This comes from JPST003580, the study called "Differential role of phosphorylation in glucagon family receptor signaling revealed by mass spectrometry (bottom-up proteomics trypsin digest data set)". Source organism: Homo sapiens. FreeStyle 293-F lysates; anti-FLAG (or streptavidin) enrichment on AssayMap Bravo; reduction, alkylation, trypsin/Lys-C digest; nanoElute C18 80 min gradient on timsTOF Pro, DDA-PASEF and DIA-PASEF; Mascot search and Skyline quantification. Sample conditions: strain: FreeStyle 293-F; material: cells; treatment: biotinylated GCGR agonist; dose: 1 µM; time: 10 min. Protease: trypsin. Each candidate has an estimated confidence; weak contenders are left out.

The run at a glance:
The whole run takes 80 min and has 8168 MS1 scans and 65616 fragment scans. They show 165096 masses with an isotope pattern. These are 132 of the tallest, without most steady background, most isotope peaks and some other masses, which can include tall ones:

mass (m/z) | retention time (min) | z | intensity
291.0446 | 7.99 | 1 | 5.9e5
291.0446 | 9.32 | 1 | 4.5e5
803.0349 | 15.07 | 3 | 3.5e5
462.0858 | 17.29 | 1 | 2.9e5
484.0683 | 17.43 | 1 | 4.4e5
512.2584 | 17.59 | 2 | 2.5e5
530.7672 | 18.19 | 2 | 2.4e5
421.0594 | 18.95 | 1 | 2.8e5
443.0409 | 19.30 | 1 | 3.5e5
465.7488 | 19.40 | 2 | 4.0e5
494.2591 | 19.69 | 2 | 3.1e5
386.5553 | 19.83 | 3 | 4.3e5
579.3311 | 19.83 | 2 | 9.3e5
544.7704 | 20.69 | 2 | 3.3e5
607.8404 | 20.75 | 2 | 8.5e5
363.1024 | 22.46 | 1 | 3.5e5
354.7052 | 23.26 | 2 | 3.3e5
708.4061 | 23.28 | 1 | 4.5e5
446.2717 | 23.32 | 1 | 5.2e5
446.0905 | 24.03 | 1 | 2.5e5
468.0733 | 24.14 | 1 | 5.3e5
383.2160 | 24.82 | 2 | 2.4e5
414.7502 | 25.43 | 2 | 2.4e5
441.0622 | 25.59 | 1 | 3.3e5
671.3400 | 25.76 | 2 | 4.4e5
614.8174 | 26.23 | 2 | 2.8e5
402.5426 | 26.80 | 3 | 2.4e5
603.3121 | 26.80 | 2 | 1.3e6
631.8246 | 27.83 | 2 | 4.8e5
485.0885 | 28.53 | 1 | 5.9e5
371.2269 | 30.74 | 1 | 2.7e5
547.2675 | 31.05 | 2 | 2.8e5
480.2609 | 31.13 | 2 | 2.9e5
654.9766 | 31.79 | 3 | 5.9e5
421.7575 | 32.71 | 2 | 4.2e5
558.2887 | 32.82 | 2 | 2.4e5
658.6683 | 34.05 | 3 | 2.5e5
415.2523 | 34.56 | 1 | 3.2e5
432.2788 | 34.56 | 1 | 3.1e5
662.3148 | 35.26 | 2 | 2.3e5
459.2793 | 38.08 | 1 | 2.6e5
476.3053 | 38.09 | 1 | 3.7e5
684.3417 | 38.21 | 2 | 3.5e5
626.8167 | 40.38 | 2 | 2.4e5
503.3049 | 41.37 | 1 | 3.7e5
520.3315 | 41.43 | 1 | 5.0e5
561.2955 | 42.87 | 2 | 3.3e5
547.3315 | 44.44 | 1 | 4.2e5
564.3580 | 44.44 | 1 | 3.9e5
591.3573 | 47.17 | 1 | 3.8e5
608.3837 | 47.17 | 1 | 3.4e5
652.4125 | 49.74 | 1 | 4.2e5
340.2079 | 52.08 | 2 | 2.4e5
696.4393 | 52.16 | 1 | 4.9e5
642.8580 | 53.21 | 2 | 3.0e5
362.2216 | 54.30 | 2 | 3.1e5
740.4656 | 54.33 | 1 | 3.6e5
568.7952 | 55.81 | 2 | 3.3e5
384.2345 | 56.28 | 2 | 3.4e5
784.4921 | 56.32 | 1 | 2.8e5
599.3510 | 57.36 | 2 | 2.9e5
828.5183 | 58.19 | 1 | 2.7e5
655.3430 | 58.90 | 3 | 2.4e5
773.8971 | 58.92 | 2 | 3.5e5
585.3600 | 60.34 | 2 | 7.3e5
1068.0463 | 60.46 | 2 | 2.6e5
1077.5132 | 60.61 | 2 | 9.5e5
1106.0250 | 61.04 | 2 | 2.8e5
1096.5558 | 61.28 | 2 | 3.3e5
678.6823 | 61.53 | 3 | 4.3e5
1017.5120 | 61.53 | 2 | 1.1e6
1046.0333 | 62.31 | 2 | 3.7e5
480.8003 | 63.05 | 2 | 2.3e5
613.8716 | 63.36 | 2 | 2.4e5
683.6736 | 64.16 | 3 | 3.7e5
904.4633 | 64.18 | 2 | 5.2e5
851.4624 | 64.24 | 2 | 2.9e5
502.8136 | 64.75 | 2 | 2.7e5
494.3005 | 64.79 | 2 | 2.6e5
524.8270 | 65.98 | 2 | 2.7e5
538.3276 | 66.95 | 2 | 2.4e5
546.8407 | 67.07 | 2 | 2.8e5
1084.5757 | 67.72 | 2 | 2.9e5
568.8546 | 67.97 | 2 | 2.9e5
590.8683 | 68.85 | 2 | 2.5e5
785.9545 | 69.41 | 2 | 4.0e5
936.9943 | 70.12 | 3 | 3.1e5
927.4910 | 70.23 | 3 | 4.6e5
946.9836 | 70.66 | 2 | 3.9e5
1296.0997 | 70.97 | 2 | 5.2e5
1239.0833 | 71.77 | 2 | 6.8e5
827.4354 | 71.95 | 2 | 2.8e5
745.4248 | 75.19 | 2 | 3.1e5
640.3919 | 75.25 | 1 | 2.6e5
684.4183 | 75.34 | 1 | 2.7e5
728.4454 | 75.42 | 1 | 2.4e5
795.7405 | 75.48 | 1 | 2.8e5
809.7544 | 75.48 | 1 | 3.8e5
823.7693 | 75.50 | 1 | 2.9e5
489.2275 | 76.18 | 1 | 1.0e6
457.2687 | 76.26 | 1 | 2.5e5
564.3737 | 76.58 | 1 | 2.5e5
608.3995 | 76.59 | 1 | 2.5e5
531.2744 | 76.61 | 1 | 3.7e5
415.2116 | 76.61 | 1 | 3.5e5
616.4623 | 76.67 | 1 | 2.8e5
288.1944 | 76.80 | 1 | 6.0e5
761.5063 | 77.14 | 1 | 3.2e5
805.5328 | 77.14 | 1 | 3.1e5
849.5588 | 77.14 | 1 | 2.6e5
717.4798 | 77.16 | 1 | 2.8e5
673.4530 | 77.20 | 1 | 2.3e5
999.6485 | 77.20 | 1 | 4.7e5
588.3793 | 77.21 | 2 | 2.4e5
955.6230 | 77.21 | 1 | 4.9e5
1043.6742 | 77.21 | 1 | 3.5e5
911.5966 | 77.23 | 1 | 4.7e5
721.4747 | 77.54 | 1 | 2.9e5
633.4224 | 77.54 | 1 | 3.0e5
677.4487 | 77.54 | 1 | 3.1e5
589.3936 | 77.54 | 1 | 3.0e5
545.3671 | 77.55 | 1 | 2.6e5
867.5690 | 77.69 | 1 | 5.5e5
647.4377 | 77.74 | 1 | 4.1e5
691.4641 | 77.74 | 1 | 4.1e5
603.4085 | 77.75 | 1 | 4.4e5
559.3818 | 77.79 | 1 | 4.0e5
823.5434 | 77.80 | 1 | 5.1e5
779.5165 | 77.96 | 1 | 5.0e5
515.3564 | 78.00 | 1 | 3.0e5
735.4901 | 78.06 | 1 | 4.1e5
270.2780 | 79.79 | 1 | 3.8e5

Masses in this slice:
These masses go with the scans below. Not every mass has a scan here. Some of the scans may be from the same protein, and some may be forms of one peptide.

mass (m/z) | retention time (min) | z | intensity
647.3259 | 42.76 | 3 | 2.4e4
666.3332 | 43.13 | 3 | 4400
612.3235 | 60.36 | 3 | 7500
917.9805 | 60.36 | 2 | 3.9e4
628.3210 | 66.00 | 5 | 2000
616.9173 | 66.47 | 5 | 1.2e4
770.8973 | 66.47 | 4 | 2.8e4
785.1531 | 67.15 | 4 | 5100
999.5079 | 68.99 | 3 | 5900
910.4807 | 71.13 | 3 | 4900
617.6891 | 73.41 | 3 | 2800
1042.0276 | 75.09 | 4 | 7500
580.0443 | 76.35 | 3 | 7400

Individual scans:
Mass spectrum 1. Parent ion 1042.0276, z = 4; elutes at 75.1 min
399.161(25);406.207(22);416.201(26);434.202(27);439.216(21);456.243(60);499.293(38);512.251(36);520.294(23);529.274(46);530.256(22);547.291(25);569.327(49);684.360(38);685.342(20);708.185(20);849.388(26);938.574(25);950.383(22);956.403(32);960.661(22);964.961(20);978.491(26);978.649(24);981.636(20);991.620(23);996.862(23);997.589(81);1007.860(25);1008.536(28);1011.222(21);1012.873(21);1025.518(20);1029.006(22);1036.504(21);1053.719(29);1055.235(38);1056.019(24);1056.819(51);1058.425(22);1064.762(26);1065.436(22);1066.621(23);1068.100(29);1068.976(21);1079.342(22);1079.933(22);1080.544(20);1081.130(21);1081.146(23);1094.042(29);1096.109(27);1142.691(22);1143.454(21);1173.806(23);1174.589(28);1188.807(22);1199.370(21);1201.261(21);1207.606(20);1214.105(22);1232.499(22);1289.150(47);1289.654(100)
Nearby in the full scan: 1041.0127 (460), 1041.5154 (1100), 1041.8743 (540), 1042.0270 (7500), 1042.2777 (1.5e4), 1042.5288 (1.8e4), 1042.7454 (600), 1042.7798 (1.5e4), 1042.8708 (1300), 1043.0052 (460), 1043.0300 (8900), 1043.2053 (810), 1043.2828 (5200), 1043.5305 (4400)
Ion assignments: 997.589 (y11); 499.293 (y11^2); 456.243 (b4); 569.327 (b5 +I); 684.360 (b6 +D); 439.216 (b4-NH3)
Potential peptides:
1) IDNLIDPGSPFLELSQFAGYQLYDNEEVPGGGIITGIGR, probability 60%
Protein: Methylcrotonoyl-CoA carboxylase beta chain, mitochondrial (MCCC2, Q9HCC0), if the peptide is right

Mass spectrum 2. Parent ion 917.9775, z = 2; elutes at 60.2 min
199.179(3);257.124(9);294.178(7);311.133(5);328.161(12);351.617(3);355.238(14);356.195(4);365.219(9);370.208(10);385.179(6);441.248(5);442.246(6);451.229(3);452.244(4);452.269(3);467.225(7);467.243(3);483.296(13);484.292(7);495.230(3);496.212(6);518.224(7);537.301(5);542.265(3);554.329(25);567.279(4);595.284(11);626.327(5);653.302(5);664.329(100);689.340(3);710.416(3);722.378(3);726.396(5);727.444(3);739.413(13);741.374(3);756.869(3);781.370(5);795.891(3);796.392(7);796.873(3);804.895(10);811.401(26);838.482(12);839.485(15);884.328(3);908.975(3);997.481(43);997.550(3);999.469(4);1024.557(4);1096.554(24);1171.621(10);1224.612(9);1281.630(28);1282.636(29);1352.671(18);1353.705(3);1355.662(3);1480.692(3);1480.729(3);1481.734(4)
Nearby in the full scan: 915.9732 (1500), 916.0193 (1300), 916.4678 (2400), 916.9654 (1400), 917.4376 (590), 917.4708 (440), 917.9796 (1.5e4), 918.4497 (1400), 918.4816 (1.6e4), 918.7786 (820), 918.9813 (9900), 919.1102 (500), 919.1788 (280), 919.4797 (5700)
Ion assignments: 294.178 (y2 +FK); 365.219 (y3 +A); 452.244 (y4 +S); 567.279 (y5 +D); 664.329 (y6 +P); 811.401 (y7 +F); 997.481 (y8 +W); 1096.554 (y9 +V); 1224.612 (y10 +Q); 1281.630 (y11 +G); 1352.671 (y12 +A); 1480.729 (y13 +Q); 804.895 (y14^2 +Q); 355.238 (b3 +IIQ); 483.296 (b4 +Q); 554.329 (b5 +A); 739.413 (b7 +GQ); 838.482 (b8 +V); 1024.557 (b9 +W); 1171.621 (b10 +F); 795.891 (y14-H2O^2); 796.392 (y14-NH3^2); 537.301 (b5-NH3); 722.378 (b7-NH3); 199.179 (a2); 908.975 (p-H2O^2); 257.124 (int. QQ); 328.161 (int. QQA); 356.195 (int. AGQV); 370.208 (int. IQQ); 441.248 (int. IQQA); 518.224 (int. PDSAF); 1282.636 (y11 M+1); 1481.734 (y13 M+1)
Potential peptides:
1) IIQQAGQVWFPDSAFK, probability 99%
Protein: Acetyl-CoA carboxylase 1 (ACACA, Q13085)

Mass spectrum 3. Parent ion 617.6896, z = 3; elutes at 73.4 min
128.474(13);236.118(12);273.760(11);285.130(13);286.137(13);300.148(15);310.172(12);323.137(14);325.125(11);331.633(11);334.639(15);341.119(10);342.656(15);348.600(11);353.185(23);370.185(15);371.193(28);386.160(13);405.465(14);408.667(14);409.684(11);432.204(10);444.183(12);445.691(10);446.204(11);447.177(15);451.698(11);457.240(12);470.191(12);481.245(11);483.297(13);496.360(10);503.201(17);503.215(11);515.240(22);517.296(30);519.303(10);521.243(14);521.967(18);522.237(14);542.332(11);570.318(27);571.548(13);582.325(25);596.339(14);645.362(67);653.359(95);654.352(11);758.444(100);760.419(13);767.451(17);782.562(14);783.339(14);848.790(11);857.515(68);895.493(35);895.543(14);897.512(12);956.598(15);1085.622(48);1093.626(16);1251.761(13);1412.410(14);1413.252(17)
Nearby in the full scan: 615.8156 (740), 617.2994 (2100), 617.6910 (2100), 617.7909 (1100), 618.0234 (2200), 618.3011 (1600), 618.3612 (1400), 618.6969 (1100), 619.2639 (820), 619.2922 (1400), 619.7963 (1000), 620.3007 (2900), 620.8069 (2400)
Ion assignments: 517.296 (y4); 645.362 (y5 +Q); 758.444 (y6 +I); 857.515 (y7 +V); 1085.622 (y9 +EV); 582.325 (b6); 653.359 (b7 +A); 895.493 (b9 +LE); 1093.626 (b11 +VV); 353.185 (int. LQE-H2O); 371.193 (int. LQE)
Potential peptides:
1) PVSLGQALEVVIQLQEK, probability 99%
Protein: Lysine-specific histone demethylase 1A (KDM1A, O60341)

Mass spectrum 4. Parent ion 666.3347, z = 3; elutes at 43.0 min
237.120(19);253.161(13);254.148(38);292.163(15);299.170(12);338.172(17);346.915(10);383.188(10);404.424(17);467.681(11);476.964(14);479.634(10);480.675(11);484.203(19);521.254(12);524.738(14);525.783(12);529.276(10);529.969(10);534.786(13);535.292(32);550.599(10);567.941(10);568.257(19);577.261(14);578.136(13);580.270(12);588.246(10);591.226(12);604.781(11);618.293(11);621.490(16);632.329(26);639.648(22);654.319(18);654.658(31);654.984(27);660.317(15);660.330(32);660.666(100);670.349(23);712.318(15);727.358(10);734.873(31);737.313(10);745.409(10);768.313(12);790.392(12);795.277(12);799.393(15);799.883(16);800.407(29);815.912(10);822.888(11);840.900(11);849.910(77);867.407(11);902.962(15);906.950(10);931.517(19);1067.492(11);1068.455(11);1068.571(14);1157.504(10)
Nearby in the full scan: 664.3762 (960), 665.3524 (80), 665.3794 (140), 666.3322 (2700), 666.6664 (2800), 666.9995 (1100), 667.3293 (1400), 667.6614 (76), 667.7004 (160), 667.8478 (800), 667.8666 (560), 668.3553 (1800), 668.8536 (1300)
Ion assignments: 632.329 (y5); 745.409 (y6 +I); 931.517 (y8 +SV); 1068.571 (y9 +H); 534.786 (y9^2); 670.349 (y12^2 +DGV); 734.873 (y13^2 +E); 799.393 (y14^2 +E); 849.910 (y15^2 +T); 299.170 (b2 +(+57.02)-QL); 577.261 (b10^2); 525.783 (y9-H2O^2); 790.392 (y14-H2O^2); 840.900 (y15-H2O^2); 383.188 (b3-NH3); 524.738 (b9-H2O^2); 568.257 (b10-H2O^2); 660.330 (p-H2O^3); 660.666 (p-NH3^3)
Potential peptides:
1) (+57.02)-QLTEEDGVHSVIEENIK, probability 70%
Protein: Acetyl-CoA carboxylase 1 (ACACA, Q13085), if the peptide is right

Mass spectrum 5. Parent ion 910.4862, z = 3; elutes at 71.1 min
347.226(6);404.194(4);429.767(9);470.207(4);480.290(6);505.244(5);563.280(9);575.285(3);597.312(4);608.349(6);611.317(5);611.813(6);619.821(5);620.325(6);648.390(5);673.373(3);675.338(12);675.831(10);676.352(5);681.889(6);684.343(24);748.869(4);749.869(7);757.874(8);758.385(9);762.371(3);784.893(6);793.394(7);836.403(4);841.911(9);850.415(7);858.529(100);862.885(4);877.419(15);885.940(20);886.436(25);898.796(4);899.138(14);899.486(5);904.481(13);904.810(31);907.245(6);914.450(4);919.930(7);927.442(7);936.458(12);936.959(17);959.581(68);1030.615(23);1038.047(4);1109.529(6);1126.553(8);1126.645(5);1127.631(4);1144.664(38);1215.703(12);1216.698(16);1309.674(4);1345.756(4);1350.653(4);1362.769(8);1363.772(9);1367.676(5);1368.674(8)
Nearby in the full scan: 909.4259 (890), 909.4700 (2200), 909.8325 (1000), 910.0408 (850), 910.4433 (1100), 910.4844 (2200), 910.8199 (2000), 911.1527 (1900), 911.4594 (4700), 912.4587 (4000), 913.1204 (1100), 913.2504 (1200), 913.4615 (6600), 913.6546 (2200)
Ion assignments: 347.226 (y3 +SLK); 648.390 (y6 +STL); 858.529 (y8 +PL); 429.767 (y8^2); 959.581 (y9 +T); 480.290 (y9^2); 1030.615 (y10 +A); 1144.664 (y11 +N); 1215.703 (y12 +A); 608.349 (y12^2); 1362.769 (y13 +F); 681.889 (y13^2); 793.394 (b6); 563.280 (b9^2 +FAN); 619.821 (b10^2 +L); 1367.676 (b11 +E); 684.343 (b11^2); 757.874 (b12^2 +F); 850.415 (b14^2 +AN); 885.940 (b15^2 +A); 936.458 (b16^2 +T); 1126.645 (y11-H2O); 1127.631 (y11-NH3); 1345.756 (y13-NH3); 673.373 (y13-NH3^2); 611.317 (b10-NH3^2); 1350.653 (b11-NH3); 675.338 (b11-H2O^2); 675.831 (b11-NH3^2); 748.869 (b12-H2O^2); 784.893 (b13-NH3^2); 841.911 (b14-NH3^2); 877.419 (b15-NH3^2); 927.442 (b16-H2O^2); 1126.553 (b20-H2O^2); 904.481 (p-H2O^3); 904.810 (p-NH3^3); 404.194 (int. FANA); 611.813 (b10-NH3^2 M+1); 620.325 (b10^2 M+1); 886.436 (b15^2 M+1); 936.959 (b16^2 M+1); 1216.698 (y12 M+1); 1363.772 (y13 M+1); 1368.674 (b11 M+1)
Potential peptides:
1) QILDWHFANLEFANATPLSTLSLK, probability 90%
Protein: Lysine-specific histone demethylase 1A (KDM1A, O60341)

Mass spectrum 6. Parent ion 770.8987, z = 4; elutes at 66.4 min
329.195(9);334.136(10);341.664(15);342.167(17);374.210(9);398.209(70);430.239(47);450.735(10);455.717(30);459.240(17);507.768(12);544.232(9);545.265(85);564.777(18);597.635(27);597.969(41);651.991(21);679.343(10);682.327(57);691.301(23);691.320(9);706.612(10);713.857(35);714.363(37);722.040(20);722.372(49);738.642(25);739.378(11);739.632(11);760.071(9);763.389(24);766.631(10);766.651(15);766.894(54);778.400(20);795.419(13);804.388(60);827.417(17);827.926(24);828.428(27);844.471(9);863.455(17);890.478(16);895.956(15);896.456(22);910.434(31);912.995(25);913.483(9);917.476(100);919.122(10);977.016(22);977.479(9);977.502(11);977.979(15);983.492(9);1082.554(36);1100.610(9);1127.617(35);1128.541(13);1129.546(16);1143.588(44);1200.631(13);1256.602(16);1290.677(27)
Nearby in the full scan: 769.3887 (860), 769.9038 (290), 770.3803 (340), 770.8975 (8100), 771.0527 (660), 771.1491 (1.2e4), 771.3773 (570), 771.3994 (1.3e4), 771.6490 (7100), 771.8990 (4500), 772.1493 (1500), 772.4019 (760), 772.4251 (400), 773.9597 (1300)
Ion assignments: 329.195 (y3 +PGR); 430.239 (y4 +T); 545.265 (y5 +D); 682.327 (y6 +H); 341.664 (y6^2); 795.419 (y7 +L); 398.209 (y7^2); 910.434 (y8 +D); 455.717 (y8^2); 1128.541 (y10 +FA); 564.777 (y10^2); 1256.602 (y11 +Q); 713.857 (y13^2 +AV); 763.389 (y14^2 +V); 827.417 (y15^2 +Q); 895.956 (y16^2 +H); 597.635 (y16^3); 977.479 (y17^2 +Y); 651.991 (y17^3); 1082.554 (y19^2 +PI); 722.040 (y19^3); 544.232 (b4); 691.301 (b5 +F); 804.388 (b6 +L); 917.476 (b7 +I); 459.240 (b7^2); 507.768 (b8^2 +P); 1127.617 (b9 +I); 1290.677 (b10 +Y); 714.363 (b11^2 +H); 778.400 (b12^2 +Q); 827.926 (b13^2 +V); 863.455 (b14^2 +A); 912.995 (b15^2 +V); 977.016 (b16^2 +Q); 1143.588 (b19^2 +FAD); 450.735 (b7-NH3^2); 766.631 (p-NH3^4); 374.210 (int. PIY); 597.969 (y16^3 M+1); 722.372 (y19^3 M+1); 828.428 (b13^2 M+1); 896.456 (y16^2 M+1); 977.979 (y17^2 M+1); 1129.546 (y10 M+1)
Potential peptides:
1) EREEFLIPIYHQVAVQFADLHDTPGR, probability 99%
Protein: Acetyl-CoA carboxylase 1 (ACACA, Q13085)

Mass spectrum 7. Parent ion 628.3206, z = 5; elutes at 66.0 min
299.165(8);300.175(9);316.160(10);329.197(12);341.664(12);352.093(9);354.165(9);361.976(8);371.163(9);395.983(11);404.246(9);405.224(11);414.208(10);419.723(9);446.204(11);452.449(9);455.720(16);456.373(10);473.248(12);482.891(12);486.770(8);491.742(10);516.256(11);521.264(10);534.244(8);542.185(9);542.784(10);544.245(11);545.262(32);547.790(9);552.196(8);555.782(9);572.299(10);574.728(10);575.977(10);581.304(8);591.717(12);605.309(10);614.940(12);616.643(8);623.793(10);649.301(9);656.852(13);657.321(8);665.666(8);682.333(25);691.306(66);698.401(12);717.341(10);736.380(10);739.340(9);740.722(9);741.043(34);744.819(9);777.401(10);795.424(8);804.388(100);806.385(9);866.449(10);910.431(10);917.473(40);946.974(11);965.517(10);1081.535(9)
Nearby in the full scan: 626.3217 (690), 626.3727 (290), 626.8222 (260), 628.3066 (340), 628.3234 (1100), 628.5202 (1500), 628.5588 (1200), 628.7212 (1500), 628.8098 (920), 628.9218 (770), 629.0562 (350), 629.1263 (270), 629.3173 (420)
Ion assignments: none made
Potential peptides: no reliable match

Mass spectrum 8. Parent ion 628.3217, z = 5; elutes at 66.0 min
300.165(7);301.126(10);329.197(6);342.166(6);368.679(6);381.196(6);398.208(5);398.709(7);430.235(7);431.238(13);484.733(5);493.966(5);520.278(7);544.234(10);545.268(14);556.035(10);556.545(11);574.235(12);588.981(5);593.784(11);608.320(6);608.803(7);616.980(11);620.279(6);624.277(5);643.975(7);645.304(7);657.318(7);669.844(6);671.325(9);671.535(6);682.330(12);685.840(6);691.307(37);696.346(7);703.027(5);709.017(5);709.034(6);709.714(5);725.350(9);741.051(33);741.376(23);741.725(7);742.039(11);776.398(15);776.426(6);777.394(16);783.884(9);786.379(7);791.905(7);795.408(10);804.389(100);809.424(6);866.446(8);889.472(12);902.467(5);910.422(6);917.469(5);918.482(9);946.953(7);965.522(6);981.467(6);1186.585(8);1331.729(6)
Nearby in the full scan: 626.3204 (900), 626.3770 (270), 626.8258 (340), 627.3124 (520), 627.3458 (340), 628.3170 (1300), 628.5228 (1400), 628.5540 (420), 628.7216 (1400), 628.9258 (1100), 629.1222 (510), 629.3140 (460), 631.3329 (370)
Ion assignments: none made
Potential peptides: unidentified

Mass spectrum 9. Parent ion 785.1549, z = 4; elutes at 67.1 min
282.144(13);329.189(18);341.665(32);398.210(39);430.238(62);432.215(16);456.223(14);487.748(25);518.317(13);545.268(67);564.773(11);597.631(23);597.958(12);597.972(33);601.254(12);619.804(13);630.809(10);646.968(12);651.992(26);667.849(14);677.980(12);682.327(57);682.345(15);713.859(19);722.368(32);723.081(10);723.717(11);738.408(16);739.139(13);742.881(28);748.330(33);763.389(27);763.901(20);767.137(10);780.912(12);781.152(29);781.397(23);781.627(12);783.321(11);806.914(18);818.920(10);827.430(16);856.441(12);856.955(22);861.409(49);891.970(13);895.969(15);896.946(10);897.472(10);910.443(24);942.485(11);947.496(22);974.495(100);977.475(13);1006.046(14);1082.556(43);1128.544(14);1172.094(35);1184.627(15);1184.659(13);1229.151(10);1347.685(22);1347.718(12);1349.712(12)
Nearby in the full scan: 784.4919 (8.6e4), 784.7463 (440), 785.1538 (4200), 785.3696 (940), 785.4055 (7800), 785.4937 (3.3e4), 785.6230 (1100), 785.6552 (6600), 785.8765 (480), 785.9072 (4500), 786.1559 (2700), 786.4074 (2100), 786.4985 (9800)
Ion assignments: 329.189 (y3 +PGR); 430.238 (y4 +T); 545.268 (y5 +D); 682.327 (y6 +H); 341.665 (y6^2); 398.210 (y7^2 +L); 910.443 (y8 +D); 1128.544 (y10 +FA); 564.773 (y10^2); 713.859 (y13^2 +AVQ); 763.389 (y14^2 +V); 827.430 (y15^2 +Q); 597.631 (y16^3 +H); 977.475 (y17^2 +Y); 651.992 (y17^3); 1082.556 (y19^2 +PI); 601.254 (b4); 748.330 (b5 +F); 861.409 (b6 +L); 974.495 (b7 +I); 487.748 (b7^2); 1184.627 (b9 +PI); 1347.685 (b10 +Y); 742.881 (b11^2 +H); 806.914 (b12^2 +Q); 856.441 (b13^2 +V); 891.970 (b14^2 +A); 1172.094 (b19^2); 619.804 (y11-H2O^2); 818.920 (y15-NH3^2)
Potential peptides:
1) (+57.02)-EREEFLIPIYHQVAVQFADLHDTPGR, probability 25%
2) E(+57.02)REEFLIPIYHQVAVQFADLHDTPGR, probability 15%
3) ERE(+57.02)EFLIPIYHQVAVQFADLHDTPGR, probability 15%
4) EREE(+57.02)FLIPIYHQVAVQFADLHDTPGR, probability 15%
Localization is not certain.
Protein: Acetyl-CoA carboxylase 1 (ACACA, Q13085), if the peptide is right

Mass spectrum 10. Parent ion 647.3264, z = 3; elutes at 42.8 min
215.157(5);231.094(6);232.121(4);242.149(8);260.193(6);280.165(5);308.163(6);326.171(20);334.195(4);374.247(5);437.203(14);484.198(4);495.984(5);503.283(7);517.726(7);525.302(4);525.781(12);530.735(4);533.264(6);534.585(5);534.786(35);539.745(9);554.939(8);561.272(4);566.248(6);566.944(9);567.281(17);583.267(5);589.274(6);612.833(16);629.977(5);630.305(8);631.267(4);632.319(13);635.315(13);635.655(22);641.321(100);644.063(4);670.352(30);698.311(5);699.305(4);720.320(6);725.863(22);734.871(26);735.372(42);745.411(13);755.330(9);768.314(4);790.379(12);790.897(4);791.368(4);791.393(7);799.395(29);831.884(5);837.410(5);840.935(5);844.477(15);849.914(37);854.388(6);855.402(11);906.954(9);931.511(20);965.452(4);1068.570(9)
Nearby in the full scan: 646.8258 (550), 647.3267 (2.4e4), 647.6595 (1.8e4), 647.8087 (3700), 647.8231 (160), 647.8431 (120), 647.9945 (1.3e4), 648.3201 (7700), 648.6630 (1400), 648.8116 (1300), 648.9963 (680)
Ion assignments: 260.193 (y2 +IK); 374.247 (y3 +N); 503.283 (y4 +E); 632.319 (y5 +E); 745.411 (y6 +I); 844.477 (y7 +V); 931.511 (y8 +S); 1068.570 (y9 +H); 534.786 (y9^2); 612.833 (y11^2 +GV); 670.352 (y12^2 +D); 734.871 (y13^2 +E); 799.395 (y14^2 +E); 533.264 (y14^3); 849.914 (y15^2 +T); 566.944 (y15^3); 242.149 (b2 +QL); 525.781 (y9-H2O^2); 725.863 (y13-H2O^2); 790.379 (y14-H2O^2); 326.171 (b3-NH3); 583.267 (b5-H2O); 698.311 (b6-H2O); 755.330 (b7-H2O); 854.388 (b8-H2O); 539.745 (b10-H2O^2); 589.274 (b11-H2O^2); 831.884 (b15-H2O^2); 641.321 (p-H2O^3); 567.281 (y15^3 M+1); 735.372 (y13^2 M+1)
Potential peptides:
1) QLTEEDGVHSVIEENIK, probability 99%
Protein: Acetyl-CoA carboxylase 1 (ACACA, Q13085)

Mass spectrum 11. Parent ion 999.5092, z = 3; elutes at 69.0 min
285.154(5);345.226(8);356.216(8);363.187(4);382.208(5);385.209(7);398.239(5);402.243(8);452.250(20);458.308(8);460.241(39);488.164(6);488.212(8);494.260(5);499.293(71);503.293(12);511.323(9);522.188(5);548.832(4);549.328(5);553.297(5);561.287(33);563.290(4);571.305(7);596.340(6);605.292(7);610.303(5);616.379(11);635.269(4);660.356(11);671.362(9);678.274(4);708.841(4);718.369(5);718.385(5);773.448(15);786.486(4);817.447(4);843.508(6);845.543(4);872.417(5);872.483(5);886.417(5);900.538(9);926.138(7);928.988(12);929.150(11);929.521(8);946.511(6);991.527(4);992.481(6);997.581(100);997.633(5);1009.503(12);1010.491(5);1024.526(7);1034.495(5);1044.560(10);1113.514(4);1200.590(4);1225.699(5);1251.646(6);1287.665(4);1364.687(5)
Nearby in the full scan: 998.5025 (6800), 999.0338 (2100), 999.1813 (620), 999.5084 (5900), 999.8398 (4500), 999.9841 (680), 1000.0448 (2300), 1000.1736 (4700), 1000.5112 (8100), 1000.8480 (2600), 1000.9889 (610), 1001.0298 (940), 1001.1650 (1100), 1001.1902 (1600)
Ion assignments: 345.226 (y3 +IGR); 402.243 (y4 +G); 503.293 (y5 +T); 616.379 (y6 +I); 786.486 (y8 +GI); 843.508 (y9 +G); 900.538 (y10 +G); 997.581 (y11 +P); 499.293 (y11^2); 548.832 (y12^2 +V); 1225.699 (y13 +E); 356.216 (b3 +LEL); 571.305 (b5 +SQ); 718.385 (b6 +F); 1009.503 (b9 +AGY); 553.297 (b5-H2O); 992.481 (b9-NH3); 285.154 (int. GGGI); 382.208 (int. PGGGI); 488.164 (int. DNEE); 522.188 (int. YDNE)
Potential peptides:
1) LELSQFAGYQLYDNEEVPGGGIITGIGR, probability 99%
Protein: Methylcrotonoyl-CoA carboxylase beta chain, mitochondrial (MCCC2, Q9HCC0)

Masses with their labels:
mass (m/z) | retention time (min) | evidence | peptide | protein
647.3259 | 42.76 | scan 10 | QLTEEDGVHSVIEENIK | ACACA
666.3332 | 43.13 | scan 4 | (+57.02)-QLTEEDGVHSVIEENIK (uncertain) | ACACA, if the peptide is right
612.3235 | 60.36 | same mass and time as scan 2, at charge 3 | IIQQAGQVWFPDSAFK | ACACA
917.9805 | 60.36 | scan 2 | IIQQAGQVWFPDSAFK | ACACA
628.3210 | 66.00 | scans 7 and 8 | unknown | -
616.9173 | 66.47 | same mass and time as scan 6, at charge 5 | EREEFLIPIYHQVAVQFADLHDTPGR | ACACA
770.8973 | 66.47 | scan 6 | EREEFLIPIYHQVAVQFADLHDTPGR | ACACA
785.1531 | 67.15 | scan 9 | (+57.02)-EREEFLIPIYHQVAVQFADLHDTPGR (only a guess) | ACACA, if the peptide is right
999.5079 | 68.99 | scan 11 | LELSQFAGYQLYDNEEVPGGGIITGIGR | MCCC2
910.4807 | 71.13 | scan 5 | QILDWHFANLEFANATPLSTLSLK | KDM1A
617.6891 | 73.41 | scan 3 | PVSLGQALEVVIQLQEK | KDM1A
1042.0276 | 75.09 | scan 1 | IDNLIDPGSPFLELSQFAGYQLYDNEEVPGGGIITGIGR (uncertain) | MCCC2, if the peptide is right
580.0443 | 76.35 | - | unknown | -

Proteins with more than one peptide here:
- Scans 2, 6 and 10: 3 peptides of Acetyl-CoA carboxylase 1 (ACACA, Q13085). These scans cover residues 2010-2025, 2170-2195 and 2277-2293 of its 2346 residues. Scans 4 and 9 may belong here too.
- Scans 3 and 5: 2 peptides of Lysine-specific histone demethylase 1A (KDM1A, O60341). These scans cover residues 405-421 and 527-550 of its 852 residues.